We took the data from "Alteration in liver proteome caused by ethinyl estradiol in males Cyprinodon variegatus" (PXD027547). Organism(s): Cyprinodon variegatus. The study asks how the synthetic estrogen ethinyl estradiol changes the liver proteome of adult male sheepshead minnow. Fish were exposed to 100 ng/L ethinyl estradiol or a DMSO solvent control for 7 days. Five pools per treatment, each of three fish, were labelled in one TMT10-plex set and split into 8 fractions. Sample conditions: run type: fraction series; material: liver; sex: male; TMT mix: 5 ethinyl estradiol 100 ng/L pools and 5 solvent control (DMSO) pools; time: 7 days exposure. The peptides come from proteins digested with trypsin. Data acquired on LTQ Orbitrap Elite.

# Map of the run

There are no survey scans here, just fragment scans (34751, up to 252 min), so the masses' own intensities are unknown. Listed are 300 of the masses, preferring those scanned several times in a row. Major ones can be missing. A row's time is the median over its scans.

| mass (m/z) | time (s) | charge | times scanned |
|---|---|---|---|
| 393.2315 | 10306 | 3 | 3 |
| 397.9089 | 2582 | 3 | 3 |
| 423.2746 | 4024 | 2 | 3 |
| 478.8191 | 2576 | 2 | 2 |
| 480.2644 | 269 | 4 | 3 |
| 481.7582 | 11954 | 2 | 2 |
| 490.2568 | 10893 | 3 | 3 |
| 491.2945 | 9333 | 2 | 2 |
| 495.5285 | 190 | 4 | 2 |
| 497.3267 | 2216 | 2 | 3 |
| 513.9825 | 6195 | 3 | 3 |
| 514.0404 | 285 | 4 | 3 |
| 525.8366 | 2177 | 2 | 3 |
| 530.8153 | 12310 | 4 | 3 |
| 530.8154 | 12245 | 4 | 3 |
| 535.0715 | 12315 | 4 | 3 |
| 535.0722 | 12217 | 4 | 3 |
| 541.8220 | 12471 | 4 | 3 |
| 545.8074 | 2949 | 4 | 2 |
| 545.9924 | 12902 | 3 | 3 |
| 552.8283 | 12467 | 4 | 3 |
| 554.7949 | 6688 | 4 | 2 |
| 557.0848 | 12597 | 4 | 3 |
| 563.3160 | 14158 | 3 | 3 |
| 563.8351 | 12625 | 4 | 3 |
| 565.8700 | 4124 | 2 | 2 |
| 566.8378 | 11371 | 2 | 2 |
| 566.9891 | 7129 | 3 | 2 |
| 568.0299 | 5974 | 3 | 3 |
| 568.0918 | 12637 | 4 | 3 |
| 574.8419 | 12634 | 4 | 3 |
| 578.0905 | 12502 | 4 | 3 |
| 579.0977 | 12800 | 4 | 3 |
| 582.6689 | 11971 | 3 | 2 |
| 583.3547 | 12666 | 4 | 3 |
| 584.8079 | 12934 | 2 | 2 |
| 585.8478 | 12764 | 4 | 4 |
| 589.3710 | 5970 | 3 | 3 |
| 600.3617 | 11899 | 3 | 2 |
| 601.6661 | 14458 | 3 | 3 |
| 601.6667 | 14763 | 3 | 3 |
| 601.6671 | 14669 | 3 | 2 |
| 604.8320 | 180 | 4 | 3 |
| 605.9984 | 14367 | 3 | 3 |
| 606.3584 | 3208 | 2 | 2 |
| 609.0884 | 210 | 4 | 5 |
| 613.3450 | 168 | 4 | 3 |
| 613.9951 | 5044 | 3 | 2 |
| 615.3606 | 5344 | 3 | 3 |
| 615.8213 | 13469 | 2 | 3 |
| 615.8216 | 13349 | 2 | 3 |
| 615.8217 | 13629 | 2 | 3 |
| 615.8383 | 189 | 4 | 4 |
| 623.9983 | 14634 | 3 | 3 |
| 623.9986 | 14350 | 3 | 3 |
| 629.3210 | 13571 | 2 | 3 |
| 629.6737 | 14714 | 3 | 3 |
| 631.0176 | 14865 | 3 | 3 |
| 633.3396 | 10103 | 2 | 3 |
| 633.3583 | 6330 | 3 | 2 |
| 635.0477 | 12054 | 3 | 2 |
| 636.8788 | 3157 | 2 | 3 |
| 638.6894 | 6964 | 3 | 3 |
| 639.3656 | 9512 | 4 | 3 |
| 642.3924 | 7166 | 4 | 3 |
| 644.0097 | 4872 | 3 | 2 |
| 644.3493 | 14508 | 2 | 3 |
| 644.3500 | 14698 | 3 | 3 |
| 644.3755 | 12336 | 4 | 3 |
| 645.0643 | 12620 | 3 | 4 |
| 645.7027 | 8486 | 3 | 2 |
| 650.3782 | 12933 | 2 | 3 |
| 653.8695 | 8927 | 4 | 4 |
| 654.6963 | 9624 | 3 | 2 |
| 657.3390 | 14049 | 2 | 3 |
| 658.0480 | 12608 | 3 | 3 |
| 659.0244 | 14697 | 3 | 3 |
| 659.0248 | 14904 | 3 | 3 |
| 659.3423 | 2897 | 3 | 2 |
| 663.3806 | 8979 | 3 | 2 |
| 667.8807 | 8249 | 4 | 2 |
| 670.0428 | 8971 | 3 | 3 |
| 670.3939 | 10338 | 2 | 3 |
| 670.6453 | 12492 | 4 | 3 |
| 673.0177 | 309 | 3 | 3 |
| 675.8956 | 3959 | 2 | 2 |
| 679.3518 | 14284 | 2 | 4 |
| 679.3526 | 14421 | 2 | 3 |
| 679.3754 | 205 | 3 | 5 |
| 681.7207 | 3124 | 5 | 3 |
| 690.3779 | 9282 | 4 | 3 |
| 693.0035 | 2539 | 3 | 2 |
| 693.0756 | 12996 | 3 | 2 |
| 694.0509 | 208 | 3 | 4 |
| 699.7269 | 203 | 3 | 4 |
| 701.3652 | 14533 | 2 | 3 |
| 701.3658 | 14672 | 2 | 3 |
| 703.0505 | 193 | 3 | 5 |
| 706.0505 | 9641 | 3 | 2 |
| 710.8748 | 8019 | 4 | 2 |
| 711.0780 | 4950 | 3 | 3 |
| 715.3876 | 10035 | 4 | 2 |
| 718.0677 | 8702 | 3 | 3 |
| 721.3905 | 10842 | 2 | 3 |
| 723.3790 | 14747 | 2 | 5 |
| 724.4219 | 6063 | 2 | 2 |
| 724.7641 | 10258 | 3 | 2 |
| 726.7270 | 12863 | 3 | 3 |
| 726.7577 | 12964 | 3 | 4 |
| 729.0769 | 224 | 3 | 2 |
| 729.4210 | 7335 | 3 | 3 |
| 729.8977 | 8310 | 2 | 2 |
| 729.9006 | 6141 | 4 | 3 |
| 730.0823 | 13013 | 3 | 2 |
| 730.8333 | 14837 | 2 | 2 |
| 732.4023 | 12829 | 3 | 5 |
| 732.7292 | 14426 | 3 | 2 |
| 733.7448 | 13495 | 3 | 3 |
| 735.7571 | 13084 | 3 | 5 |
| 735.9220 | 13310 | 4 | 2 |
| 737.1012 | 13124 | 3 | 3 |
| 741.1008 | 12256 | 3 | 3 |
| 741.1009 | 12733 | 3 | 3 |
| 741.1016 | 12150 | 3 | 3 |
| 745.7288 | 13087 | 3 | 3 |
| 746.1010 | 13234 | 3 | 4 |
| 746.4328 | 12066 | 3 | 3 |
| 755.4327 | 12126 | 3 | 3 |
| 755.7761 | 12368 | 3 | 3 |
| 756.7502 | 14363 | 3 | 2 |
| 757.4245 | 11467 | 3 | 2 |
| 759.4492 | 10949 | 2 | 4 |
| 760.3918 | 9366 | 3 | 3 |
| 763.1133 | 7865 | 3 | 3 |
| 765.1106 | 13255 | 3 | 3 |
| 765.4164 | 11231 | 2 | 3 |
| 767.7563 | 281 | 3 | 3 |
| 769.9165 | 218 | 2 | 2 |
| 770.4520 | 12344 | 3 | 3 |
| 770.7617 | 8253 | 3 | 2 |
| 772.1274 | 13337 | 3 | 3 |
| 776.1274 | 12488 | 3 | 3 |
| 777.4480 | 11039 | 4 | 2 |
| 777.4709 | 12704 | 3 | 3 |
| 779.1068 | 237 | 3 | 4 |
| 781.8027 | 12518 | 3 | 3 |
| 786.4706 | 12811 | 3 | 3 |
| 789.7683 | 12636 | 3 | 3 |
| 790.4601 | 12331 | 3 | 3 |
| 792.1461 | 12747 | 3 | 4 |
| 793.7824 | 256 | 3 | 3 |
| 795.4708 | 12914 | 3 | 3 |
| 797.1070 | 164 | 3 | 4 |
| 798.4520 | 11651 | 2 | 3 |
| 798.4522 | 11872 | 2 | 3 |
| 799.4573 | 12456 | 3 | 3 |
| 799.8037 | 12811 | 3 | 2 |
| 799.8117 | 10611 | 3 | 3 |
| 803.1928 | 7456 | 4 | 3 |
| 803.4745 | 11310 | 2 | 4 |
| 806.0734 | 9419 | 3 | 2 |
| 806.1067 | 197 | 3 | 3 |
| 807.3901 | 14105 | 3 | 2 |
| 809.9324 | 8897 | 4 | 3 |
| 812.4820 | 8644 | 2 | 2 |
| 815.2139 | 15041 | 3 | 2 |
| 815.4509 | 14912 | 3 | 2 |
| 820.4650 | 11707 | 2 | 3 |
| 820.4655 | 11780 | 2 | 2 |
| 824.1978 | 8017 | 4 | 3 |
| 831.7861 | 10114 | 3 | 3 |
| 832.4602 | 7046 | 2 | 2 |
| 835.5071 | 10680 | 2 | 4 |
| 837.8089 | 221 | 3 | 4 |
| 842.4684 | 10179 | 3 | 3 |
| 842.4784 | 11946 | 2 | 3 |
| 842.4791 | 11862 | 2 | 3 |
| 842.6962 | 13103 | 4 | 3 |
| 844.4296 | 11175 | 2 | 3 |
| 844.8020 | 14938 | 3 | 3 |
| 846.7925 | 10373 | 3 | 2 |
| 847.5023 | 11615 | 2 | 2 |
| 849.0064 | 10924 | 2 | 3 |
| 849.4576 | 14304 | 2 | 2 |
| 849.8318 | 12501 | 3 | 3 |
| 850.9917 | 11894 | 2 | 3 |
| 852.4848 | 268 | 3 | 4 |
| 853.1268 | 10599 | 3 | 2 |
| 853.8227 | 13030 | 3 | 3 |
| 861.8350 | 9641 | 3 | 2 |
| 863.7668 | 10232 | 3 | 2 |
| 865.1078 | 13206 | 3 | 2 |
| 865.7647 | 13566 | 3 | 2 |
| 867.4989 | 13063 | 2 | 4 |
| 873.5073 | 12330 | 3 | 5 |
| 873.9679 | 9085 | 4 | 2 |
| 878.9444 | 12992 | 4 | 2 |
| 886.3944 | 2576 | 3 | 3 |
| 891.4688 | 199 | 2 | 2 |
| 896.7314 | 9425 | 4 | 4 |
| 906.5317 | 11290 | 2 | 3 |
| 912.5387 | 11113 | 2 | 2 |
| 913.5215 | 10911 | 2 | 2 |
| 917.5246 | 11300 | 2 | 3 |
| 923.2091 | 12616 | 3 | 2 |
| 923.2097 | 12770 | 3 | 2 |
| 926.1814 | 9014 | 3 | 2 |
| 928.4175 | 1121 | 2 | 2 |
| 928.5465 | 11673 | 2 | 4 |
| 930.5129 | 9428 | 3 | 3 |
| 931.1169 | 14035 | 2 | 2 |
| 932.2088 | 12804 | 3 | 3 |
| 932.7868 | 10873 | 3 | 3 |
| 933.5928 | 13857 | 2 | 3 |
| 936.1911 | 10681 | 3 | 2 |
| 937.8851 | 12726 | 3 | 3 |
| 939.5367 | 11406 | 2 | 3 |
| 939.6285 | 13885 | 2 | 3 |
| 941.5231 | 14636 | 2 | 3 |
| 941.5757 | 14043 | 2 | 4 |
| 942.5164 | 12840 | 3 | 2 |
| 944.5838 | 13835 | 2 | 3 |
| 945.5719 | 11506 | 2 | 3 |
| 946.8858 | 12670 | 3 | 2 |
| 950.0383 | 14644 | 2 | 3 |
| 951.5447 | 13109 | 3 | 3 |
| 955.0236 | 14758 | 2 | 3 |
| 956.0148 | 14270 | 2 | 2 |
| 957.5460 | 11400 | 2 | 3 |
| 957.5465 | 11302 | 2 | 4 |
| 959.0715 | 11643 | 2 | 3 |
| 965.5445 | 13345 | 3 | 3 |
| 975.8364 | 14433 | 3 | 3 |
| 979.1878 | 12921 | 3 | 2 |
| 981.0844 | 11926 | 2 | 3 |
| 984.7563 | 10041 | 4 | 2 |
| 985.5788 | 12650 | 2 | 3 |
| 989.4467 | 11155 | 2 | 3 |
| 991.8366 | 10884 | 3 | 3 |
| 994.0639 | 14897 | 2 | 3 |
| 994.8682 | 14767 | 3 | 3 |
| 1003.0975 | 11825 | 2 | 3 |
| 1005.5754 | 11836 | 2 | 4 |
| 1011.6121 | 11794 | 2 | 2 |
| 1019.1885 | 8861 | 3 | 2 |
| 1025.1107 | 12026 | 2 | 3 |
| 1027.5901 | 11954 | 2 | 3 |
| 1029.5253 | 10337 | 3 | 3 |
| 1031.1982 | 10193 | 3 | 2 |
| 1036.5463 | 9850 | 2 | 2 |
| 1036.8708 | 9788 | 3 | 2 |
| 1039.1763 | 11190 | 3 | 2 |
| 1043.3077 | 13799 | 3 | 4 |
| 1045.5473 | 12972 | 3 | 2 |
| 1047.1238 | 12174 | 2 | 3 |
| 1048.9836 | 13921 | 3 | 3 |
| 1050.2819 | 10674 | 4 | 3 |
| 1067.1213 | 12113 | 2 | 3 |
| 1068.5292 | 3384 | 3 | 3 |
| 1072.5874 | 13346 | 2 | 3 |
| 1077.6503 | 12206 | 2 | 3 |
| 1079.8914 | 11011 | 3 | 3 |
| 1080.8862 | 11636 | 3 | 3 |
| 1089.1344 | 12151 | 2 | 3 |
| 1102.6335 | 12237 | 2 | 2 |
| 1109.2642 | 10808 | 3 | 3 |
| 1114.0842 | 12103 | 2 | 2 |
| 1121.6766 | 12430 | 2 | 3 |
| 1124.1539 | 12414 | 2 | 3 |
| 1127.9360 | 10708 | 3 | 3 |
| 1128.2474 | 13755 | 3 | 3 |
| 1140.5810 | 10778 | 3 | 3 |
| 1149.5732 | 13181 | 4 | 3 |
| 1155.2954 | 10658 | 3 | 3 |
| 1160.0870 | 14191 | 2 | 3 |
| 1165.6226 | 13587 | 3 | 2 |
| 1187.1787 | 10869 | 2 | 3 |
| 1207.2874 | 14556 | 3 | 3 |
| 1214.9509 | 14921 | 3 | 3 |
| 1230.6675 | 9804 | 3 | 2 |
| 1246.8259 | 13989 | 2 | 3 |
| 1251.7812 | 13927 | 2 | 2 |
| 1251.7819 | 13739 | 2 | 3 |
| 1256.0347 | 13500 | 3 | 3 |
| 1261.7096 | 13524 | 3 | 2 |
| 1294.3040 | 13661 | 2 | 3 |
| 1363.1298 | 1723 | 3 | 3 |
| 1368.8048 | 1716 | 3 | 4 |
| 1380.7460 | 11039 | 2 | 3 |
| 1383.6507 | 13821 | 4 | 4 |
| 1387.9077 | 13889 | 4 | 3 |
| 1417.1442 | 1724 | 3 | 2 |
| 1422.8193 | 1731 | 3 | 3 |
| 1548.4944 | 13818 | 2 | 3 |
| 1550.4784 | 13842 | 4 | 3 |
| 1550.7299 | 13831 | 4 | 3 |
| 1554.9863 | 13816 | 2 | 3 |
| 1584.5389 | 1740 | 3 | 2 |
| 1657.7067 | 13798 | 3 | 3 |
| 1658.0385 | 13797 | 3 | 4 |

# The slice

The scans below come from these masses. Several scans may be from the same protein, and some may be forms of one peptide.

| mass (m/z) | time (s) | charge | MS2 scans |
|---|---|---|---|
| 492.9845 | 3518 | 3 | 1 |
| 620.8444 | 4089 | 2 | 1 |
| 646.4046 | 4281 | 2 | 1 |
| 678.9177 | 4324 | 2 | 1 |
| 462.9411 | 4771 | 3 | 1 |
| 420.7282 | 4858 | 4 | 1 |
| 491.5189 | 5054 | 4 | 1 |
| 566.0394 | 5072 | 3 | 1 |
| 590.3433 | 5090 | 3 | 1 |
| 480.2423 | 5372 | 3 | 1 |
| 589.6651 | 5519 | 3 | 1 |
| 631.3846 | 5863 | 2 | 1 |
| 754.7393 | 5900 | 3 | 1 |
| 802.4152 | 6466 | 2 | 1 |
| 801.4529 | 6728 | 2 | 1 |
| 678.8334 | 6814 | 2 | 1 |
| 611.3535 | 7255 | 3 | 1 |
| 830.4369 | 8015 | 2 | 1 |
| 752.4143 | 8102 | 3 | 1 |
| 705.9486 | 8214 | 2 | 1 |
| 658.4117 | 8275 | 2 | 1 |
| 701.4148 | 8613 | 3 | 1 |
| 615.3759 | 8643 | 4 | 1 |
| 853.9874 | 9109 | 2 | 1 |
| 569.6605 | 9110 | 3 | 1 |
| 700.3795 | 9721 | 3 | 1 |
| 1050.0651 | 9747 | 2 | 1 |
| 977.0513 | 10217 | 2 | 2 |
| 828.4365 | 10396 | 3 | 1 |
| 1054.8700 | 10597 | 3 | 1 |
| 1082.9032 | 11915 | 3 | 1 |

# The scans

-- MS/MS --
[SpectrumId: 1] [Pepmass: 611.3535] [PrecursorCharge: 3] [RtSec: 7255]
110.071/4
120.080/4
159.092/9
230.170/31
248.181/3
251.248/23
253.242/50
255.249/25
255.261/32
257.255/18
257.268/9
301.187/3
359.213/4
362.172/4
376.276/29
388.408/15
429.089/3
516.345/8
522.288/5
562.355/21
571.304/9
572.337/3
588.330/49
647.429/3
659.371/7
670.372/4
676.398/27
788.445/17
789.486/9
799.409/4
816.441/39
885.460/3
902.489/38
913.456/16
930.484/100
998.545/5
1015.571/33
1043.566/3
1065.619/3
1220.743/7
Candidate peptides:
1. [+229.1629]-RSDVENILNWK[+229.1629] (high)
From: aconitate hydratase (A0A3Q2DEW0)
Ions assigned: 159.092 is imm. W, 230.170 is cleaved tag, 376.276 is y1, 522.288 is b7 2+, 562.355 is y2, 571.304 is b3-NH3, 588.330 is b3, 659.371 is y3-NH3, 670.372 is b4-NH3, 676.398 is y3, 788.445 is a5, 789.486 is y4, 799.409 is b5-NH3, 816.441 is b5, 902.489 is a6, 913.456 is b6-NH3, 930.484 is b6, 1015.571 is a7, 1043.566 is b7

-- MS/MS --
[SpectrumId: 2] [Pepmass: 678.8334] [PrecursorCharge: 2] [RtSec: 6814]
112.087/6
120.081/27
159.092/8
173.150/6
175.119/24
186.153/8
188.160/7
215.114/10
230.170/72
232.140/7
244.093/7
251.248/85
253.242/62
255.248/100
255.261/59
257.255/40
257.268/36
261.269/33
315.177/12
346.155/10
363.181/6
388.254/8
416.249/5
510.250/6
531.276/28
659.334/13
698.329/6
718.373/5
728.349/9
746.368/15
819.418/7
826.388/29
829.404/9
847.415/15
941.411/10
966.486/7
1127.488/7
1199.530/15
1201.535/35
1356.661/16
Candidate peptides:
1. [+229.1629]-WDQSTFMGR (high)
From: Sidoreflexin (A0A3Q2EIB6)
Ions assigned: 112.087 is imm. R-NH3, 120.081 is imm. F, 159.092 is imm. W, 175.119 is y1, 215.114 is y2-NH3, 230.170 is cleaved tag, 232.140 is y2, 346.155 is y3-NH3, 363.181 is y3, 388.254 is a1, 416.249 is b1, 510.250 is y4, 531.276 is b2, 659.334 is b3, 698.329 is y6, 718.373 is a4, 728.349 is b4-H2O, 746.368 is b4, 819.418 is a5, 826.388 is y7, 829.404 is b5-H2O, 847.415 is b5, 941.411 is y8, 1356.661 is precursor

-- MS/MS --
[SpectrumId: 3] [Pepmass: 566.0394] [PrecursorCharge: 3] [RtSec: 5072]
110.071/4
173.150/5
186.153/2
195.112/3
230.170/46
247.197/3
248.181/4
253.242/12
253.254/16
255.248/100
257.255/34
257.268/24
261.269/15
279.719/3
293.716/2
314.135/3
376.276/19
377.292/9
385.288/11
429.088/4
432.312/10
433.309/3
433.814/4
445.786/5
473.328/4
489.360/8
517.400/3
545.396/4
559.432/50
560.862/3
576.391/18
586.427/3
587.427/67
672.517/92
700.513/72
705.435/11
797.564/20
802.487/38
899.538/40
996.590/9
Candidate peptides:
1. [+229.1629]-K[+229.1629]LPPPESIK[+229.1629] (high)
From: aconitate hydratase (A0A3Q2DEW0)
Ions assigned: 195.112 is int. PP, 230.170 is cleaved tag, 314.135 is int. PES, 376.276 is y1, 489.360 is y2, 559.432 is a1, 560.862 is b6 2+, 576.391 is y3, 587.427 is b1, 672.517 is a2, 700.513 is b2, 705.435 is y4, 797.564 is b3, 802.487 is y5, 899.538 is y6, 996.590 is y7

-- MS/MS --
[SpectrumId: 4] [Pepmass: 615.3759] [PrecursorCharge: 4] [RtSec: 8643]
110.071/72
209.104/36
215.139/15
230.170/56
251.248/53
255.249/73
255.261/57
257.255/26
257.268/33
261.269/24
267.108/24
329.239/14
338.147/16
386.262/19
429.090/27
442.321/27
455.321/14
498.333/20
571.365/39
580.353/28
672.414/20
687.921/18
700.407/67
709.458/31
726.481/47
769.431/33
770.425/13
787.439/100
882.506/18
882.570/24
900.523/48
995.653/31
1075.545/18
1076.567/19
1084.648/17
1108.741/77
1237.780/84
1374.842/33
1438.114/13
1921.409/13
Candidate peptides:
1. [+229.1629]-VLEESLLAHELLGVPK[+229.1629]PR (high)
From: Dihydroxyacetone phosphate acyltransferase-like (A0A3Q2EI18)
Ions assigned: 110.071 is imm. H, 209.104 is int. AH, 230.170 is cleaved tag, 267.108 is int. HE, 329.239 is b1, 338.147 is int. AHE, 442.321 is b2, 455.321 is int. PK[+229.1629], 498.333 is y7 2+, 571.365 is b3, 672.414 is a4, 687.921 is y10 2+, 700.407 is b4, 709.458 is y4-NH3, 726.481 is y4, 769.431 is b5-H2O, 787.439 is b5, 882.506 is b6-H2O, 882.570 is y6, 900.523 is b6, 995.653 is y7, 1084.648 is b8, 1108.741 is y8, 1237.780 is y9, 1374.842 is y10

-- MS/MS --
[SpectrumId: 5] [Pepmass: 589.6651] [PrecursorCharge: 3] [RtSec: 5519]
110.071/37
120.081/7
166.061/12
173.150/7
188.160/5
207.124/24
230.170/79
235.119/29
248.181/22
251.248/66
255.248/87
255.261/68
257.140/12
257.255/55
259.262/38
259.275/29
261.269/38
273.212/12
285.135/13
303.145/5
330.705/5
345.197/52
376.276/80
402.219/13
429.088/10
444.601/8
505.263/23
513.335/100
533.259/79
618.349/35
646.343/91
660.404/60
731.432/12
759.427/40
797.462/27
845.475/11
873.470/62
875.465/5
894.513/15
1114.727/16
Candidate peptides:
1. [+229.1629]-N[+0.9840]GMILNPHFHK[+229.1629] (high)
From: 60S ribosomal protein L13 (A0A3Q2DCX1)
Ions assigned: 110.071 is imm. H, 120.081 is imm. F, 207.124 is int. PH-CO, 230.170 is cleaved tag, 235.119 is int. PH, 257.140 is int. HF-CO, 285.135 is int. HF, 330.705 is y3 2+, 345.197 is b1, 376.276 is y1, 402.219 is b2, 505.263 is a3, 513.335 is y2, 533.259 is b3, 618.349 is a4, 646.343 is b4, 660.404 is y3, 731.432 is a5, 759.427 is b5, 797.462 is y4, 845.475 is a6, 873.470 is b6, 894.513 is y5

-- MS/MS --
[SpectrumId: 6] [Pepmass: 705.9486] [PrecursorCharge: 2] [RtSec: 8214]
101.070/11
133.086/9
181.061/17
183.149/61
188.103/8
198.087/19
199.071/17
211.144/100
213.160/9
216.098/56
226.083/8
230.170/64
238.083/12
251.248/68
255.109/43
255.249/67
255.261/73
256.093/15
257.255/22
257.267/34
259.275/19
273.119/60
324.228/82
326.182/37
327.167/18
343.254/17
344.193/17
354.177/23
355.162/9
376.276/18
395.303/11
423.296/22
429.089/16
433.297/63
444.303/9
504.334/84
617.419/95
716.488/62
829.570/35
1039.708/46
Candidate peptides:
1. QSGVPLLVLAGK[+229.1629] (high)
From: aconitate hydratase (A0A3Q2DEW0)
Ions assigned: 101.070 is a1, 183.149 is int. PL-CO, 188.103 is a2, 198.087 is b2-H2O, 199.071 is b2-NH3, 211.144 is int. PL, 213.160 is int. LV, 216.098 is b2, 230.170 is cleaved tag, 255.109 is b3-H2O, 256.093 is b3-NH3, 273.119 is b3, 324.228 is int. PLL, 354.177 is b4-H2O, 355.162 is b4-NH3, 376.276 is y1, 423.296 is int. VPLL, 433.297 is y2, 504.334 is y3, 617.419 is y4, 716.488 is y5, 829.570 is y6, 1039.708 is y8

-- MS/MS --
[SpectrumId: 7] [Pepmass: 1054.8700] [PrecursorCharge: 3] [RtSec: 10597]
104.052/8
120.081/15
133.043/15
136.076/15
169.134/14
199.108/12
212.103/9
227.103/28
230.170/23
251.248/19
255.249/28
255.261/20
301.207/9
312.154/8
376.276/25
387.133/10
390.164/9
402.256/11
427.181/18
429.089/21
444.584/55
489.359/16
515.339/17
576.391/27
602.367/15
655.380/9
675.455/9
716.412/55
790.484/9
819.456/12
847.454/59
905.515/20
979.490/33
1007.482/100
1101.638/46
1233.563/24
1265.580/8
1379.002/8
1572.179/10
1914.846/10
Candidate peptides:
1. [+229.1629]-ATISNMC[+57.0215]PEYGATAAFFPVDDVSLK[+229.1629] (high)
From: aconitate hydratase (A0A3Q2DEW0)
Ions assigned: 104.052 is imm. M, 120.081 is imm. F, 133.043 is imm. C(cam), 136.076 is imm. Y, 199.108 is int. PE-CO, 227.103 is int. PE, 230.170 is cleaved tag, 301.207 is b1, 312.154 is int. PVD, 376.276 is y1, 387.133 is int. C[+57.0215]PE, 390.164 is int. PEY, 402.256 is b2, 427.181 is int. PVDD, 489.359 is y2, 515.339 is b3, 576.391 is y3, 602.367 is b4, 675.455 is y4, 716.412 is b5, 790.484 is y5, 819.456 is a6, 847.454 is b6, 905.515 is y6, 979.490 is a7, 1007.482 is b7, 1101.638 is y8, 1233.563 is b9

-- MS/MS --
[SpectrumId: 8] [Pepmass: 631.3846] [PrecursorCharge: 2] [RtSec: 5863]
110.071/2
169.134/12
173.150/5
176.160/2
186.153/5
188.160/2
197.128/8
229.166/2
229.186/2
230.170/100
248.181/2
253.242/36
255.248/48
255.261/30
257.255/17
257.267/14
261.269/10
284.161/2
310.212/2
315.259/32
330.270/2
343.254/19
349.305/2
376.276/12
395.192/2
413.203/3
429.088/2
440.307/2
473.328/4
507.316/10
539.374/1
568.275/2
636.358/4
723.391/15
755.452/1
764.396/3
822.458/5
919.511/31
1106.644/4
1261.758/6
Candidate peptides:
1. [+229.1629]-IPVSEMK[+229.1629] (high)
From: aconitate hydratase (A0A3Q2DEW0)
Ions assigned: 230.170 is cleaved tag, 284.161 is int. PVS, 315.259 is a1, 343.254 is b1, 376.276 is y1, 413.203 is int. PVSE, 440.307 is b2, 507.316 is y2, 539.374 is b3, 636.358 is y3, 723.391 is y4, 755.452 is b5, 822.458 is y5, 919.511 is y6, 1261.758 is precursor

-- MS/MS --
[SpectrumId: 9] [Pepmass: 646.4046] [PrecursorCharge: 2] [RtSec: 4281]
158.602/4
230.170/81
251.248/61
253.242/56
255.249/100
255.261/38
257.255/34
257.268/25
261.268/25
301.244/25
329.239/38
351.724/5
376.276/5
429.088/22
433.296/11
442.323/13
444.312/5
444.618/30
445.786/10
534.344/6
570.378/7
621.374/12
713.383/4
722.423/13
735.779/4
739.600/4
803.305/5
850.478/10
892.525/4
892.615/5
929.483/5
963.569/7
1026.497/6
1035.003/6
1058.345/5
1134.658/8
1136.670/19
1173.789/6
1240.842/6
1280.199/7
Candidate peptides:
1. [+229.1629]-VIQTSTGK[+229.1629] (high)
From: SWI/SNF related BAF chromatin remodeling complex subunit ATPase 2 (A0A3Q2D668)
Ions assigned: 230.170 is cleaved tag, 301.244 is a1, 329.239 is b1, 376.276 is y1, 433.296 is y2, 442.323 is b2, 534.344 is y3, 570.378 is b3, 621.374 is y4, 722.423 is y5, 850.478 is y6, 963.569 is y7

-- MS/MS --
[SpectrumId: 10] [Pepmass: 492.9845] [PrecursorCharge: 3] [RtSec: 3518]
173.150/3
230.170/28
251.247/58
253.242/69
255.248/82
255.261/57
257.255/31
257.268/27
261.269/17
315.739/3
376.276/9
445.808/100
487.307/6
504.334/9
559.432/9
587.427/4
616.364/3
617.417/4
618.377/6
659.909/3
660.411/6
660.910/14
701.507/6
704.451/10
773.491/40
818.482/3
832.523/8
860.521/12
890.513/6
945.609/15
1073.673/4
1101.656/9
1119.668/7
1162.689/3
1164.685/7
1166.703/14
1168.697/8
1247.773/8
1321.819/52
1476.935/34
Candidate peptides:
1. [+229.1629]-K[+229.1629]ADSLQK[+229.1629] (fairly high)
From: aconitate hydratase (A0A3Q2DEW0)
Ions assigned: 230.170 is cleaved tag, 376.276 is y1, 487.307 is b5 2+, 504.334 is y2, 559.432 is a1, 587.427 is b1, 617.417 is y3, 704.451 is y4, 773.491 is b3, 832.523 is a4, 860.521 is b4, 890.513 is y6, 1073.673 is a6, 1101.656 is b6, 1476.935 is precursor

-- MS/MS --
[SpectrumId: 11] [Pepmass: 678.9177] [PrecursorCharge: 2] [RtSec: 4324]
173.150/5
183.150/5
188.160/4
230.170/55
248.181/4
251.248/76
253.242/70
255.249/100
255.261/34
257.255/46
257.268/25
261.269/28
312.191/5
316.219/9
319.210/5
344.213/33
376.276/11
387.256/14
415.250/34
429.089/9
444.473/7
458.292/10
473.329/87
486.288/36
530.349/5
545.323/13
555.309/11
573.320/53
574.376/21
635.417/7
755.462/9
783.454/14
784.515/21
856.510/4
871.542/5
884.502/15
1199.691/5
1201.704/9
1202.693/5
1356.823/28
Candidate peptides:
1. [+229.1629]-NAASPITPK[+229.1629] (high)
From: Sidoreflexin (A0A3Q2EIB6)
Ions assigned: 230.170 is cleaved tag, 312.191 is int. PIT, 316.219 is a1, 344.213 is b1, 376.276 is y1, 387.256 is a2, 415.250 is b2, 458.292 is a3, 473.329 is y2, 486.288 is b3, 545.323 is a4, 555.309 is b4-H2O, 573.320 is b4, 574.376 is y3, 755.462 is a6, 783.454 is b6, 784.515 is y5, 856.510 is a7, 871.542 is y6, 884.502 is b7, 1356.823 is precursor

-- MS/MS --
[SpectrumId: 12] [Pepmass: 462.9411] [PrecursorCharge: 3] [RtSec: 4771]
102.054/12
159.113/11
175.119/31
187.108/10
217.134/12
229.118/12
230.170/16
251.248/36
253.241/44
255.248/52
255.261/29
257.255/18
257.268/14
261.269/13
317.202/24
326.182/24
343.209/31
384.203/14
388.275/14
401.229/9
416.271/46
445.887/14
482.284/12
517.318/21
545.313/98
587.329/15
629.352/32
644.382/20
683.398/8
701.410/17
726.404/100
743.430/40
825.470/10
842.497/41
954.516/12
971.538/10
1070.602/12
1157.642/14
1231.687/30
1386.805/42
Candidate peptides:
1. [+229.1629]-SVEVPFRPAR (high)
From: aconitate hydratase (A0A3Q2DEW0)
Ions assigned: 102.054 is imm. E, 175.119 is y1, 229.118 is int. VE, 230.170 is cleaved tag, 317.202 is b1, 326.182 is y3-NH3, 343.209 is y3, 388.275 is a2, 401.229 is int. PFR, 416.271 is b2, 482.284 is y4-NH3, 517.318 is a3, 545.313 is b3, 629.352 is y5-NH3, 644.382 is b4, 726.404 is y6-NH3, 743.430 is y6, 825.470 is y7-NH3, 842.497 is y7, 954.516 is y8-NH3, 971.538 is y8, 1070.602 is y9, 1386.805 is precursor

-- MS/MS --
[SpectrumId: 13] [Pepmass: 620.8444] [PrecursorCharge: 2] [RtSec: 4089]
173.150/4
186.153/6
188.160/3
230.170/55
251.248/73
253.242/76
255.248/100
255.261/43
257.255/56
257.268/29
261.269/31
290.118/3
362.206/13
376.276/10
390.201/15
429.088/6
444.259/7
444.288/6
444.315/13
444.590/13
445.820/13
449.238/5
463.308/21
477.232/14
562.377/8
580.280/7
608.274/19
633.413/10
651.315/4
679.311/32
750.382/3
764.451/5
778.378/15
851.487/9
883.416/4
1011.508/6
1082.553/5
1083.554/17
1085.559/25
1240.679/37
Candidate peptides:
1. [+229.1629]-C[+57.0215]SMAVSK[+229.1629] (high)
From: Sidoreflexin (A0A3Q2EIB6)
Ions assigned: 230.170 is cleaved tag, 290.118 is int. SMA, 362.206 is a1, 376.276 is y1, 390.201 is b1, 449.238 is a2, 463.308 is y2, 477.232 is b2, 562.377 is y3, 580.280 is a3, 608.274 is b3, 633.413 is y4, 651.315 is a4, 679.311 is b4, 750.382 is a5, 764.451 is y5, 778.378 is b5, 851.487 is y6, 1240.679 is precursor

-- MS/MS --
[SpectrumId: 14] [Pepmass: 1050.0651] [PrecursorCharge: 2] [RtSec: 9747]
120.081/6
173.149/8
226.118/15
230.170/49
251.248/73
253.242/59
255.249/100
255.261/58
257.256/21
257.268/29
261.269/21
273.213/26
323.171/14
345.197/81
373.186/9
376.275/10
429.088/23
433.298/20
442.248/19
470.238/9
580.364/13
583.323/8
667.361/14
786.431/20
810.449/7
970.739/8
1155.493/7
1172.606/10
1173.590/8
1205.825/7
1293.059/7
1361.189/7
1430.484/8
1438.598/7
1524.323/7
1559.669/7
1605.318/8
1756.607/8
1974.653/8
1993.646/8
Candidate peptides:
1. [+229.1629]-DPPQFIGSAFTEFGK[+229.1629] (fairly high)
From: Allantoate amidinohydrolase (A0A3Q2G6C7)
Ions assigned: 120.081 is imm. F, 230.170 is cleaved tag, 323.171 is int. PPQ, 345.197 is b1, 373.186 is int. PQF, 376.275 is y1, 433.298 is y2, 442.248 is b2, 470.238 is int. PPQF, 580.364 is y3, 583.323 is int. PPQFI, 667.361 is b4, 810.449 is y5, 1172.606 is y9

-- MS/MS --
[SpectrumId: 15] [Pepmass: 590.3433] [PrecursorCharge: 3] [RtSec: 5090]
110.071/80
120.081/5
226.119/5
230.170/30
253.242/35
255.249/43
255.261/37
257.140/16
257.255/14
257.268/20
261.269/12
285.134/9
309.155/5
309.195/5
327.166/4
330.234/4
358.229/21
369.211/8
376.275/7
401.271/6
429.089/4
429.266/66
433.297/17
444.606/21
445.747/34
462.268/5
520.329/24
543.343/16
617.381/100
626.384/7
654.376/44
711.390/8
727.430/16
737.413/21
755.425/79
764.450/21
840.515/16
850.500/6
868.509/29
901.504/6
Candidate peptides:
1. [+229.1629]-QAPQTIHFPSGK[+229.1629] (high)
From: aconitate hydratase (A0A3Q2DEW0)
Ions assigned: 110.071 is imm. H, 120.081 is imm. F, 226.119 is int. PQ, 230.170 is cleaved tag, 257.140 is int. HF-CO, 285.134 is int. HF, 309.155 is int. PQT-H2O, 309.195 is y4 2+, 327.166 is int. PQT, 330.234 is a1, 358.229 is b1, 376.275 is y1, 401.271 is a2, 429.266 is b2, 433.297 is y2, 520.329 is y3, 617.381 is y4, 626.384 is a4, 654.376 is b4, 727.430 is a5, 737.413 is b5-H2O, 755.425 is b5, 764.450 is y5, 840.515 is a6, 850.500 is b6-H2O, 868.509 is b6, 901.504 is y6

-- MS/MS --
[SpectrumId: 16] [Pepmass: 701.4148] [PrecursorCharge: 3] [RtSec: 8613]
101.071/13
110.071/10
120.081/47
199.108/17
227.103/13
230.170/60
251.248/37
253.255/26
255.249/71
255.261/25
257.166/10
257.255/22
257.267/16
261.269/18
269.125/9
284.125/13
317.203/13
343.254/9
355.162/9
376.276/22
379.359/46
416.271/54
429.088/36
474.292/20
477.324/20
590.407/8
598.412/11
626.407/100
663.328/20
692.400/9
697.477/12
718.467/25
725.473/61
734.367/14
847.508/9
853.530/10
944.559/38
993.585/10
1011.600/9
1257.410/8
Candidate peptides:
1. [+229.1629]-SVPLVQASFPEGALTK[+229.1629] (high)
From: Ankyrin 3 (ANK3, A0A3Q2CIT4)
Ions assigned: 101.071 is imm. Q, 120.081 is imm. F, 199.108 is int. PE-CO, 227.103 is int. PE, 230.170 is cleaved tag, 284.125 is int. PEG, 317.203 is b1, 355.162 is int. PEGA, 376.276 is y1, 416.271 is b2, 477.324 is y2, 590.407 is y3, 598.412 is a4, 626.407 is b4, 697.477 is a5, 718.467 is y5, 725.473 is b5, 847.508 is y6, 853.530 is b6, 944.559 is y7, 993.585 is b8-H2O, 1011.600 is b8

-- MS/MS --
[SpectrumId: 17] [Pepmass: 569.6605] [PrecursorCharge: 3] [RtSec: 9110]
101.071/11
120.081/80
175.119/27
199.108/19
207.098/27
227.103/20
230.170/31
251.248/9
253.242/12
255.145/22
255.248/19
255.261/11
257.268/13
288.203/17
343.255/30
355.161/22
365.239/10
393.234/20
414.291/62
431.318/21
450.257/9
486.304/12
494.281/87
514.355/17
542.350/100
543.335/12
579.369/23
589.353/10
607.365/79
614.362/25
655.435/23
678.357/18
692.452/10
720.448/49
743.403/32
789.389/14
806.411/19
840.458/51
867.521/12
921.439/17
Candidate peptides:
1. [+229.1629]-YTILFPEQLTPR (high)
From: aconitate hydratase (A0A3Q2DEW0)
Ions assigned: 101.071 is imm. Q, 120.081 is imm. F, 175.119 is y1, 199.108 is int. TP, 227.103 is int. PE, 230.170 is cleaved tag, 255.145 is y2-NH3, 355.161 is int. PEQ, 365.239 is a1, 393.234 is b1, 486.304 is y4, 494.281 is b2, 579.369 is a3, 589.353 is b3-H2O, 607.365 is b3, 614.362 is y5, 692.452 is a4, 720.448 is b4, 743.403 is y6, 840.458 is y7, 867.521 is b5
Apparently also in the isolation window: [+229.1629]-LAQLMDQNFELR (3+), giving 288.203 is y2, 414.291 is b2, 542.350 is b3, 655.435 is b4, 678.357 is y5, 806.411 is y6, 921.439 is y7

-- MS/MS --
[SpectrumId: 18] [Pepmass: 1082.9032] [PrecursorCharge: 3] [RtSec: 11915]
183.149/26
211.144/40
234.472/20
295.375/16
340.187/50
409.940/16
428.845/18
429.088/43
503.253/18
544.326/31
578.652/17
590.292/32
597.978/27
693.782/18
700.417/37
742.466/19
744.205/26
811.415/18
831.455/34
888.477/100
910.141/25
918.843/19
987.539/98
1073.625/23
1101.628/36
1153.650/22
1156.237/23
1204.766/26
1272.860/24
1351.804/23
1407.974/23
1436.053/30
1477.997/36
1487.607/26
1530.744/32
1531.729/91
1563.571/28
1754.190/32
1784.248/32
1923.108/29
Candidate peptides:
1. [+229.1629]-SNLVGMGVIPLEYLPGDTAESLGLTGQER isolated at M+1 (fairly high)
From: aconitate hydratase (A0A3Q2DEW0)
Ions assigned: 340.187 is int. PLE, 544.326 is b3, 590.292 is y5, 700.417 is b5, 831.455 is b6, 888.477 is b7, 987.539 is b8, 1530.744 is y15

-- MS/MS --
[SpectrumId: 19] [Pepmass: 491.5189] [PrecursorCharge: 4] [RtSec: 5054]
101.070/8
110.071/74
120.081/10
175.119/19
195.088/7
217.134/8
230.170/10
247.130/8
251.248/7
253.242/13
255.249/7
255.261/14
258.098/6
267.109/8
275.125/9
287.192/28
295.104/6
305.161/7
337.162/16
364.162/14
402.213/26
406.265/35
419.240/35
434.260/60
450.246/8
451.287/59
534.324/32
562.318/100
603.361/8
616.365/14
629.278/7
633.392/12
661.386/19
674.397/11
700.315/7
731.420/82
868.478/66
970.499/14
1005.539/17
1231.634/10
Candidate peptides:
1. [+229.1629]-GFQVAPEHHGAAIPFR (high)
From: aconitate hydratase (A0A3Q2DEW0)
Ions assigned: 101.070 is imm. Q, 110.071 is imm. H, 120.081 is imm. F, 175.119 is y1, 195.088 is int. HG, 230.170 is cleaved tag, 247.130 is int. HH-CO, 267.109 is int. EH, 275.125 is int. HH, 287.192 is b1, 305.161 is y2-NH3, 337.162 is int. HGAA, 364.162 is int. PEH, 402.213 is y3-NH3, 406.265 is a2, 419.240 is y3, 434.260 is b2, 534.324 is a3, 562.318 is b3, 603.361 is y5, 629.278 is int. PEHHGA, 633.392 is a4, 661.386 is b4, 674.397 is y6, 731.420 is y7, 868.478 is y8, 1005.539 is y9, 1231.634 is y11

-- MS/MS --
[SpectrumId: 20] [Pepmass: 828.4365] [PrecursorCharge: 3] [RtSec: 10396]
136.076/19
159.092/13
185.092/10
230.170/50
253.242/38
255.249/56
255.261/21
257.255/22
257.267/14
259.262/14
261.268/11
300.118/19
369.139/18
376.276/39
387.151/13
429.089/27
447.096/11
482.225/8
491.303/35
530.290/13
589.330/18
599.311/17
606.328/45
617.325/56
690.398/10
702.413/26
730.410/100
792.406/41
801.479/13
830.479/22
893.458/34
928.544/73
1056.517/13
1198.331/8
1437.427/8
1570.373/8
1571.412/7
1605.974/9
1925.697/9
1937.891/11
Candidate peptides:
1. [+229.1629]-WNSLVVPSDSLYTWDDK[+229.1629] (high)
From: aconitate hydratase (A0A3Q2DEW0)
Ions assigned: 136.076 is imm. Y, 159.092 is imm. W, 185.092 is int. PS, 230.170 is cleaved tag, 300.118 is int. PSD, 376.276 is y1, 387.151 is int. PSDS, 491.303 is y2, 530.290 is b2, 589.330 is a3, 599.311 is b3-H2O, 606.328 is y3, 617.325 is b3, 702.413 is a4, 730.410 is b4, 792.406 is y4, 893.458 is y5, 928.544 is b6, 1056.517 is y6

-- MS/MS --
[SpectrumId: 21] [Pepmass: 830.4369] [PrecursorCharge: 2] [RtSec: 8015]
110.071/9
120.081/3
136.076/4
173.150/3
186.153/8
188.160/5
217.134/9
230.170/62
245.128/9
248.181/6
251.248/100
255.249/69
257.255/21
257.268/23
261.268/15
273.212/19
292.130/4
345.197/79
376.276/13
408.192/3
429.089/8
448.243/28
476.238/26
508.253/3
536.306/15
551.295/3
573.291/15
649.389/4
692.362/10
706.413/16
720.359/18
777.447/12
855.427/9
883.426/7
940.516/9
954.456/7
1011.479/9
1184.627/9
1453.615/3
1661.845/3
Candidate peptides:
1. [+229.1629]-DMPFYAGLC[+57.0215]K[+229.1629] (high)
From: Nucleoside diphosphate kinase B (A0A3Q2D2V3)
Ions assigned: 120.081 is imm. F, 136.076 is imm. Y, 217.134 is int. PF-CO, 230.170 is cleaved tag, 245.128 is int. PF, 292.130 is int. YAG, 345.197 is b1, 376.276 is y1, 408.192 is int. PFY, 448.243 is a2, 476.238 is b2, 536.306 is y2, 573.291 is b3, 649.389 is y3, 692.362 is a4, 706.413 is y4, 720.359 is b4, 777.447 is y5, 855.427 is a5, 883.426 is b5, 940.516 is y6, 954.456 is b6, 1011.479 is b7, 1184.627 is y8

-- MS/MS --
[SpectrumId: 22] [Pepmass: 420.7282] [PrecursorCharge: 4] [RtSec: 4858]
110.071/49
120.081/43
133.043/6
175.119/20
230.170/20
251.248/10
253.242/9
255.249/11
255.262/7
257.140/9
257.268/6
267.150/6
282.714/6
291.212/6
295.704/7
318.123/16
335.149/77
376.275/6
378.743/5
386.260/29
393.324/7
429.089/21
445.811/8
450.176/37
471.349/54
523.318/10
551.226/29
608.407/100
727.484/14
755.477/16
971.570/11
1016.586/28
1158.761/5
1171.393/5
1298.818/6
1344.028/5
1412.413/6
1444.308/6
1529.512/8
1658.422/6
Candidate peptides:
1. LK[+229.1629]HFFNITDC[+57.0215]R (high)
From: Sidoreflexin (A0A3Q2EIB6)
Ions assigned: 110.071 is imm. H, 120.081 is imm. F, 133.043 is imm. C(cam), 175.119 is y1, 230.170 is cleaved tag, 295.704 is b3-H2O 2+, 318.123 is y2-NH3, 335.149 is y2, 450.176 is y3, 471.349 is b2, 551.226 is y4, 608.407 is b3, 727.484 is a4, 755.477 is b4, 1016.586 is b6

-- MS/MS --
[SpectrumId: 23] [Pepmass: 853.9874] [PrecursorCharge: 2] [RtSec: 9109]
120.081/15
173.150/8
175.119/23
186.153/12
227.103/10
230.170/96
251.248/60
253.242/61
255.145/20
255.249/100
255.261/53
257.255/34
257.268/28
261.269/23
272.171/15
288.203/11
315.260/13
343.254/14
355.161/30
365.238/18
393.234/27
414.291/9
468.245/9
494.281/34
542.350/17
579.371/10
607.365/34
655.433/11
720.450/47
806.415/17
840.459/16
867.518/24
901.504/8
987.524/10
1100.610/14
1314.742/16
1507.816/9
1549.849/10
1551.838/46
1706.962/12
The same neutral mass as scan 17, at another charge and at about the same time. Shared peaks include scan 17's b1, b2, b3, b4, b5, y1 and y7.
Candidate peptides:
1. [+229.1629]-YTILFPEQLTPR (high)
From: aconitate hydratase (A0A3Q2DEW0)
Ions assigned: 120.081 is imm. F, 175.119 is y1, 230.170 is cleaved tag, 255.145 is y2-NH3, 272.171 is y2, 355.161 is int. PEQ, 365.238 is a1, 393.234 is b1, 468.245 is int. PEQL, 494.281 is b2, 579.371 is a3, 607.365 is b3, 720.450 is b4, 840.459 is y7, 867.518 is b5, 987.524 is y8, 1100.610 is y9, 1314.742 is y11, 1706.962 is precursor
Apparently also in the isolation window: [+229.1629]-LAQLMDQNFELR (2+), giving 288.203 is y2, 414.291 is b2, 542.350 is b3, 655.433 is b4, 806.415 is y6, 901.504 is b6

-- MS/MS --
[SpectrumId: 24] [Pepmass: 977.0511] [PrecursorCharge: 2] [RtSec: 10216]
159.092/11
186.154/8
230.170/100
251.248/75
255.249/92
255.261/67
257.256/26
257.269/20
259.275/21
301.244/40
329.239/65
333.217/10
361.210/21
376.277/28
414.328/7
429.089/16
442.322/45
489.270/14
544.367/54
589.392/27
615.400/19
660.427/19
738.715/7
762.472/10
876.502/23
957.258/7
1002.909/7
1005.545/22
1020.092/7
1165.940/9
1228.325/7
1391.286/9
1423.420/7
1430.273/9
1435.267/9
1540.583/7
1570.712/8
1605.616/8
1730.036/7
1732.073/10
Candidate peptides:
1. [+229.1629]-VIFATDEWFAPAK[+229.1629] (high)
From: Allantoate amidinohydrolase (A0A3Q2G6C7)
Ions assigned: 159.092 is imm. W, 230.170 is cleaved tag, 301.244 is a1, 329.239 is b1, 376.277 is y1, 414.328 is a2, 442.322 is b2, 544.367 is y3, 589.392 is b3, 615.400 is y4, 660.427 is b4, 762.472 is y5, 876.502 is b6, 1005.545 is b7

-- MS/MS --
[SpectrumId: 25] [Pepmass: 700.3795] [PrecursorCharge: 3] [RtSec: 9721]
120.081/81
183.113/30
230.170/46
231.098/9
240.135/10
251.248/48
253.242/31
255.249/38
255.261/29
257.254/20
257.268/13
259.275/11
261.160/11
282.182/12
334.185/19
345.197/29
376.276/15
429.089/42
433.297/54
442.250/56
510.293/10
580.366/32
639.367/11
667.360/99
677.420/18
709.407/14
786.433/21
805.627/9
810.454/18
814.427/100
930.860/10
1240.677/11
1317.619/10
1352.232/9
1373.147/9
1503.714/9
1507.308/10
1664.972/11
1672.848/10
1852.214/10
The same neutral mass as scan 14, in a different charge state and at about the same time. The peaks in common include that scan's b1, b2, b4, y1, y2, y3 and y5.
Candidate peptides:
1. [+229.1629]-DPPQFIGSAFTEFGK[+229.1629] (high)
From: Allantoate amidinohydrolase (A0A3Q2G6C7)
Ions assigned: 120.081 is imm. F, 230.170 is cleaved tag, 231.098 is int. TE, 261.160 is int. FI, 345.197 is b1, 376.276 is y1, 433.297 is y2, 442.250 is b2, 580.366 is y3, 639.367 is a4, 667.360 is b4, 709.407 is y4, 786.433 is a5, 810.454 is y5, 814.427 is b5

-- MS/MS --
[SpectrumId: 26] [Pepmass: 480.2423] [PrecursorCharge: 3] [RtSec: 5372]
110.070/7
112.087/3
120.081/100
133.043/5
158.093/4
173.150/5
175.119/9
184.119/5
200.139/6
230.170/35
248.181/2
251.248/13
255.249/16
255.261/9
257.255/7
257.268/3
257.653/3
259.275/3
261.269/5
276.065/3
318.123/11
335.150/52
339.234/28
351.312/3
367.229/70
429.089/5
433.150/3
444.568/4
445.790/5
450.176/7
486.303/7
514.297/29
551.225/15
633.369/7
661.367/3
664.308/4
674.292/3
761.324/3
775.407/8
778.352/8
Compared with scan 22, the neutral mass is about 241.18 Da lighter. The peaks in common include that scan's y1, y2, y3 and y4. Moved by the same mass: scan 22's b3 to 367.229 (b1 here), b4 to 514.297 (b2 here), b6 to 775.407 (b4 here).
Candidate peptides:
1. [+229.1629]-HFFNITDC[+57.0215]R (high)
From: Sidoreflexin (A0A3Q2EIB6)
Ions assigned: 110.070 is imm. H, 112.087 is imm. R-NH3, 120.081 is imm. F, 133.043 is imm. C(cam), 158.093 is y1-NH3, 175.119 is y1, 184.119 is b1 2+, 230.170 is cleaved tag, 257.653 is b2 2+, 276.065 is int. DC[+57.0215], 318.123 is y2-NH3, 335.150 is y2, 339.234 is a1, 367.229 is b1, 433.150 is y3-NH3, 450.176 is y3, 486.303 is a2, 514.297 is b2, 551.225 is y4, 633.369 is a3, 661.367 is b3, 664.308 is y5, 761.324 is y6-NH3, 775.407 is b4, 778.352 is y6

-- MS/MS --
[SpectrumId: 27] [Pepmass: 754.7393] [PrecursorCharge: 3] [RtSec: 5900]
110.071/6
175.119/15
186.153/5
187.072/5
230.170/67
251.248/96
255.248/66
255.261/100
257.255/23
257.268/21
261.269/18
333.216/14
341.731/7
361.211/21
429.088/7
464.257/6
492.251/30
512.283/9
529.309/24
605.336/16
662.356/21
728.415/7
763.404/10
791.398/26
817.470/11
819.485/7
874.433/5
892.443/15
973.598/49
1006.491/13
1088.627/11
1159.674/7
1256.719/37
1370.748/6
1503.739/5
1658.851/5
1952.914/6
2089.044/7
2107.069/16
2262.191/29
Candidate peptides:
1. [+229.1629]-MMLGETNPADSK[+229.1629]PGSIR (high)
From: Nucleoside diphosphate kinase B (A0A3Q2D2V3)
Ions assigned: 175.119 is y1, 230.170 is cleaved tag, 333.216 is a1, 361.211 is b1, 464.257 is a2, 492.251 is b2, 512.283 is y5-NH3, 529.309 is y5, 605.336 is b3, 662.356 is b4, 728.415 is int. PADSK[+229.1629], 763.404 is a5, 791.398 is b5, 874.433 is b6-H2O, 892.443 is b6, 973.598 is y7, 1006.491 is b7, 1088.627 is y8, 1256.719 is y10, 1370.748 is y11, 2262.191 is precursor

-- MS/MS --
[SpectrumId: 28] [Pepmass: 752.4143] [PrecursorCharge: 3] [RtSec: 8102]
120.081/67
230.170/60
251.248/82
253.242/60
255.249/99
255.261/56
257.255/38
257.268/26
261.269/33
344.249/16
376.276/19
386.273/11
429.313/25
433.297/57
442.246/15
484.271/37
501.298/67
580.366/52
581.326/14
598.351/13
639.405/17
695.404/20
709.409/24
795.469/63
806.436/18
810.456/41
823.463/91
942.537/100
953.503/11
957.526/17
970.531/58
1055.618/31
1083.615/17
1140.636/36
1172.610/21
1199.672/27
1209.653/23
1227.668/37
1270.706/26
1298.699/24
Against scan 25, this peptide measures about 156.10 Da heavier. Shared peaks include scan 25's y1, y2, y3, y4 and y5. Moved by the same mass: that scan's b1 to 501.298 (b2 here), b2 to 598.351 (b3 here), b4 to 823.463 (b5 here), b5 to 970.531 (b6 here).
Candidate peptides:
1. [+229.1629]-RDPPQFIGSAFTEFGK[+229.1629] (high)
From: Allantoate amidinohydrolase (A0A3Q2G6C7)
Ions assigned: 120.081 is imm. F, 230.170 is cleaved tag, 376.276 is y1, 386.273 is b1, 433.297 is y2, 484.271 is b2-NH3, 501.298 is b2, 580.366 is y3, 581.326 is b3-NH3, 598.351 is b3, 695.404 is b4, 709.409 is y4, 795.469 is a5, 806.436 is b5-NH3, 810.456 is y5, 823.463 is b5, 942.537 is a6, 953.503 is b6-NH3, 957.526 is y6, 970.531 is b6, 1055.618 is a7, 1083.615 is b7, 1140.636 is b8, 1172.610 is y9, 1199.672 is a9, 1209.653 is b9-H2O, 1227.668 is b9, 1270.706 is a10, 1298.699 is b10

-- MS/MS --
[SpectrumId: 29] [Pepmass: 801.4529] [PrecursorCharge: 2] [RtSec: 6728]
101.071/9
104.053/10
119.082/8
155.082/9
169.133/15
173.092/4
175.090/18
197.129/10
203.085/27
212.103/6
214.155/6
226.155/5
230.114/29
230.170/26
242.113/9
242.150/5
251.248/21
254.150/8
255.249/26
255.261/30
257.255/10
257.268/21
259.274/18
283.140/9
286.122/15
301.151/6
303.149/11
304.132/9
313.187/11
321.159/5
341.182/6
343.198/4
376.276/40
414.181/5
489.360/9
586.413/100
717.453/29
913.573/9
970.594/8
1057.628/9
Candidate peptides:
1. MATQLSGPVMPIK[+229.1629] (high)
From: 60S ribosomal protein L13 (A0A3Q2DCX1)
Ions assigned: 101.071 is imm. Q, 104.053 is imm. M, 155.082 is int. GP, 169.133 is int. PV-CO, 173.092 is int. AT, 175.090 is a2, 197.129 is int. PV, 203.085 is b2, 212.103 is int. TQ-H2O, 214.155 is int. QL-CO, 230.114 is int. TQ, 230.170 is cleaved tag, 242.113 is int. SGP, 242.150 is int. QL, 254.150 is int. GPV, 283.140 is int. ATQ-H2O, 286.122 is b3-H2O, 301.151 is int. ATQ, 304.132 is b3, 341.182 is int. SGPV, 343.198 is int. TQL, 376.276 is y1, 414.181 is b4-H2O, 489.360 is y2, 586.413 is y3, 717.453 is y4, 913.573 is y6, 970.594 is y7, 1057.628 is y8

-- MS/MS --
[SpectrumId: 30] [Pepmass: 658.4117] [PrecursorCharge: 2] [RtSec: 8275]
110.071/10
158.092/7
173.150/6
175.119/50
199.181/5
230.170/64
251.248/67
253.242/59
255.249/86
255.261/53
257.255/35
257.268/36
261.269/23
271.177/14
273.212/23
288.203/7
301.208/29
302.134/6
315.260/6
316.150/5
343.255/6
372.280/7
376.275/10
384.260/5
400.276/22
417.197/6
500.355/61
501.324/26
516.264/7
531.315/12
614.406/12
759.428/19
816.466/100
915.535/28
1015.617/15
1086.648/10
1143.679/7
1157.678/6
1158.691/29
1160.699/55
Candidate peptides:
1. [+229.1629]-AVTLSDVLLR (high)
From: Uncharacterized protein (A0A3Q2DA05)
Ions assigned: 158.092 is y1-NH3, 175.119 is y1, 230.170 is cleaved tag, 271.177 is y2-NH3, 273.212 is a1, 288.203 is y2, 301.208 is b1, 302.134 is int. SDV, 316.150 is int. LSD, 372.280 is a2, 384.260 is y3-NH3, 400.276 is b2, 417.197 is int. TLSD, 500.355 is y4, 501.324 is b3, 614.406 is b4, 816.466 is b6, 915.535 is b7, 1015.617 is y9

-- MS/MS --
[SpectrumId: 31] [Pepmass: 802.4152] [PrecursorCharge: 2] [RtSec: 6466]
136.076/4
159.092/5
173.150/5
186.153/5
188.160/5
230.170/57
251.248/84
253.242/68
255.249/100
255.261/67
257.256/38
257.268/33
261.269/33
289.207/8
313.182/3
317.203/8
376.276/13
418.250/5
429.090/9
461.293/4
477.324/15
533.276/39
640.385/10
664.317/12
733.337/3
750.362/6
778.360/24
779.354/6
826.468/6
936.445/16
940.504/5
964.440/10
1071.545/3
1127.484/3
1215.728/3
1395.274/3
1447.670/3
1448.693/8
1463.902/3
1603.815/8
Candidate peptides:
1. [+229.1629]-STDMNWYTK[+229.1629] (high)
From: Ubiquinone biosynthesis protein (A0A3Q2D909)
Ions assigned: 136.076 is imm. Y, 159.092 is imm. W, 230.170 is cleaved tag, 289.207 is a1, 317.203 is b1, 376.276 is y1, 418.250 is b2, 477.324 is y2, 533.276 is b3, 640.385 is y3, 664.317 is b4, 750.362 is a5, 778.360 is b5, 826.468 is y4, 936.445 is a6, 940.504 is y5, 964.440 is b6, 1071.545 is y6, 1603.815 is precursor

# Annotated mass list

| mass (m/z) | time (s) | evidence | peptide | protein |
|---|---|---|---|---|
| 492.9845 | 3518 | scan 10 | [+229.1629]-K[+229.1629]ADSLQK[+229.1629] | aconitate hydratase (A0A3Q2DEW0) |
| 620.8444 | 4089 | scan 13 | [+229.1629]-C[+57.0215]SMAVSK[+229.1629] | Sidoreflexin (A0A3Q2EIB6) |
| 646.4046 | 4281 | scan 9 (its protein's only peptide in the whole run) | [+229.1629]-VIQTSTGK[+229.1629] | SWI/SNF related BAF chromatin remodeling complex subunit ATPase 2 (A0A3Q2D668) (rests on one peptide) |
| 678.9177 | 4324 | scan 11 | [+229.1629]-NAASPITPK[+229.1629] | Sidoreflexin (A0A3Q2EIB6) |
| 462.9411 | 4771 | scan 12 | [+229.1629]-SVEVPFRPAR | aconitate hydratase (A0A3Q2DEW0) |
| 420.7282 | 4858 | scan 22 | LK[+229.1629]HFFNITDC[+57.0215]R | Sidoreflexin (A0A3Q2EIB6) |
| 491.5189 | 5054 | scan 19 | [+229.1629]-GFQVAPEHHGAAIPFR | aconitate hydratase (A0A3Q2DEW0) |
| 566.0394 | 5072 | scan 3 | [+229.1629]-K[+229.1629]LPPPESIK[+229.1629] | aconitate hydratase (A0A3Q2DEW0) |
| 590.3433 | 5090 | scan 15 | [+229.1629]-QAPQTIHFPSGK[+229.1629] | aconitate hydratase (A0A3Q2DEW0) |
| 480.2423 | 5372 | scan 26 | [+229.1629]-HFFNITDC[+57.0215]R | Sidoreflexin (A0A3Q2EIB6) |
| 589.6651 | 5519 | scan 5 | [+229.1629]-N[+0.9840]GMILNPHFHK[+229.1629] | 60S ribosomal protein L13 (A0A3Q2DCX1) |
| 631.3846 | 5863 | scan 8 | [+229.1629]-IPVSEMK[+229.1629] | aconitate hydratase (A0A3Q2DEW0) |
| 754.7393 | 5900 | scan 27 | [+229.1629]-MMLGETNPADSK[+229.1629]PGSIR | Nucleoside diphosphate kinase B (A0A3Q2D2V3) |
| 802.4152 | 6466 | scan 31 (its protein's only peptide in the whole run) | [+229.1629]-STDMNWYTK[+229.1629] | Ubiquinone biosynthesis protein (A0A3Q2D909) (rests on one peptide) |
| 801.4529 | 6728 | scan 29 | MATQLSGPVMPIK[+229.1629] | 60S ribosomal protein L13 (A0A3Q2DCX1) |
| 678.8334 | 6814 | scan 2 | [+229.1629]-WDQSTFMGR | Sidoreflexin (A0A3Q2EIB6) |
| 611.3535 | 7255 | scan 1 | [+229.1629]-RSDVENILNWK[+229.1629] | aconitate hydratase (A0A3Q2DEW0) |
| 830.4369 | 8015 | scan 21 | [+229.1629]-DMPFYAGLC[+57.0215]K[+229.1629] | Nucleoside diphosphate kinase B (A0A3Q2D2V3) |
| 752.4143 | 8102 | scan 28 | [+229.1629]-RDPPQFIGSAFTEFGK[+229.1629] | Allantoate amidinohydrolase (A0A3Q2G6C7) |
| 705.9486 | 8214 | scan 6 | QSGVPLLVLAGK[+229.1629] | aconitate hydratase (A0A3Q2DEW0) |
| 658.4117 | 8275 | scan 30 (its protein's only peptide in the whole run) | [+229.1629]-AVTLSDVLLR | Uncharacterized protein (A0A3Q2DA05) (rests on one peptide) |
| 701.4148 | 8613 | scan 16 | [+229.1629]-SVPLVQASFPEGALTK[+229.1629] | ANK3 |
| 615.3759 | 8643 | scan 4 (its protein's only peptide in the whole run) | [+229.1629]-VLEESLLAHELLGVPK[+229.1629]PR | Dihydroxyacetone phosphate acyltransferase-like (A0A3Q2EI18) (rests on one peptide) |
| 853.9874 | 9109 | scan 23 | [+229.1629]-YTILFPEQLTPR | aconitate hydratase (A0A3Q2DEW0) |
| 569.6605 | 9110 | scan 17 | [+229.1629]-YTILFPEQLTPR | aconitate hydratase (A0A3Q2DEW0) |
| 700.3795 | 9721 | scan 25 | [+229.1629]-DPPQFIGSAFTEFGK[+229.1629] | Allantoate amidinohydrolase (A0A3Q2G6C7) |
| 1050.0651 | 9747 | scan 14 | [+229.1629]-DPPQFIGSAFTEFGK[+229.1629] | Allantoate amidinohydrolase (A0A3Q2G6C7) |
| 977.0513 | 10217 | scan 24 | [+229.1629]-VIFATDEWFAPAK[+229.1629] | Allantoate amidinohydrolase (A0A3Q2G6C7) |
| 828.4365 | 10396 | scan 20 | [+229.1629]-WNSLVVPSDSLYTWDDK[+229.1629] | aconitate hydratase (A0A3Q2DEW0) |
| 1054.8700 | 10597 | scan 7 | [+229.1629]-ATISNMC[+57.0215]PEYGATAAFFPVDDVSLK[+229.1629] | aconitate hydratase (A0A3Q2DEW0) |
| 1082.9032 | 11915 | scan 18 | [+229.1629]-SNLVGMGVIPLEYLPGDTAESLGLTGQER isolated at M+1 | aconitate hydratase (A0A3Q2DEW0) |

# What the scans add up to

- Scans 1, 3, 6, 7, 8, 10, 12, 15, 17, 18, 19, 20 and 23: 12 peptides of aconitate hydratase (A0A3Q2DEW0). These scans cover residues 61-71, 77-86, 139-145, 298-322, 384-390, 405-420, 590-606, 622-630, 704-715, 728-739 and 773-813 of its 857 residues.
- Scans 2, 11, 13, 22 and 26: 5 peptides of Sidoreflexin (A0A3Q2EIB6). These scans cover residues 13-32, 134-142 and 288-294 of its 320 residues.
- Scans 5 and 29: 2 peptides of 60S ribosomal protein L13 (A0A3Q2DCX1). These scans cover residues 6-16 and 146-158 of its 211 residues.
- Scans 14, 24, 25 and 28: 3 peptides of Allantoate amidinohydrolase (A0A3Q2G6C7). These scans cover residues 31-43 and 48-63 of its 273 residues.
- Scans 21 and 27: 2 peptides of Nucleoside diphosphate kinase B (A0A3Q2D2V3). These scans cover residues 58-67 and 90-106 of its 153 residues.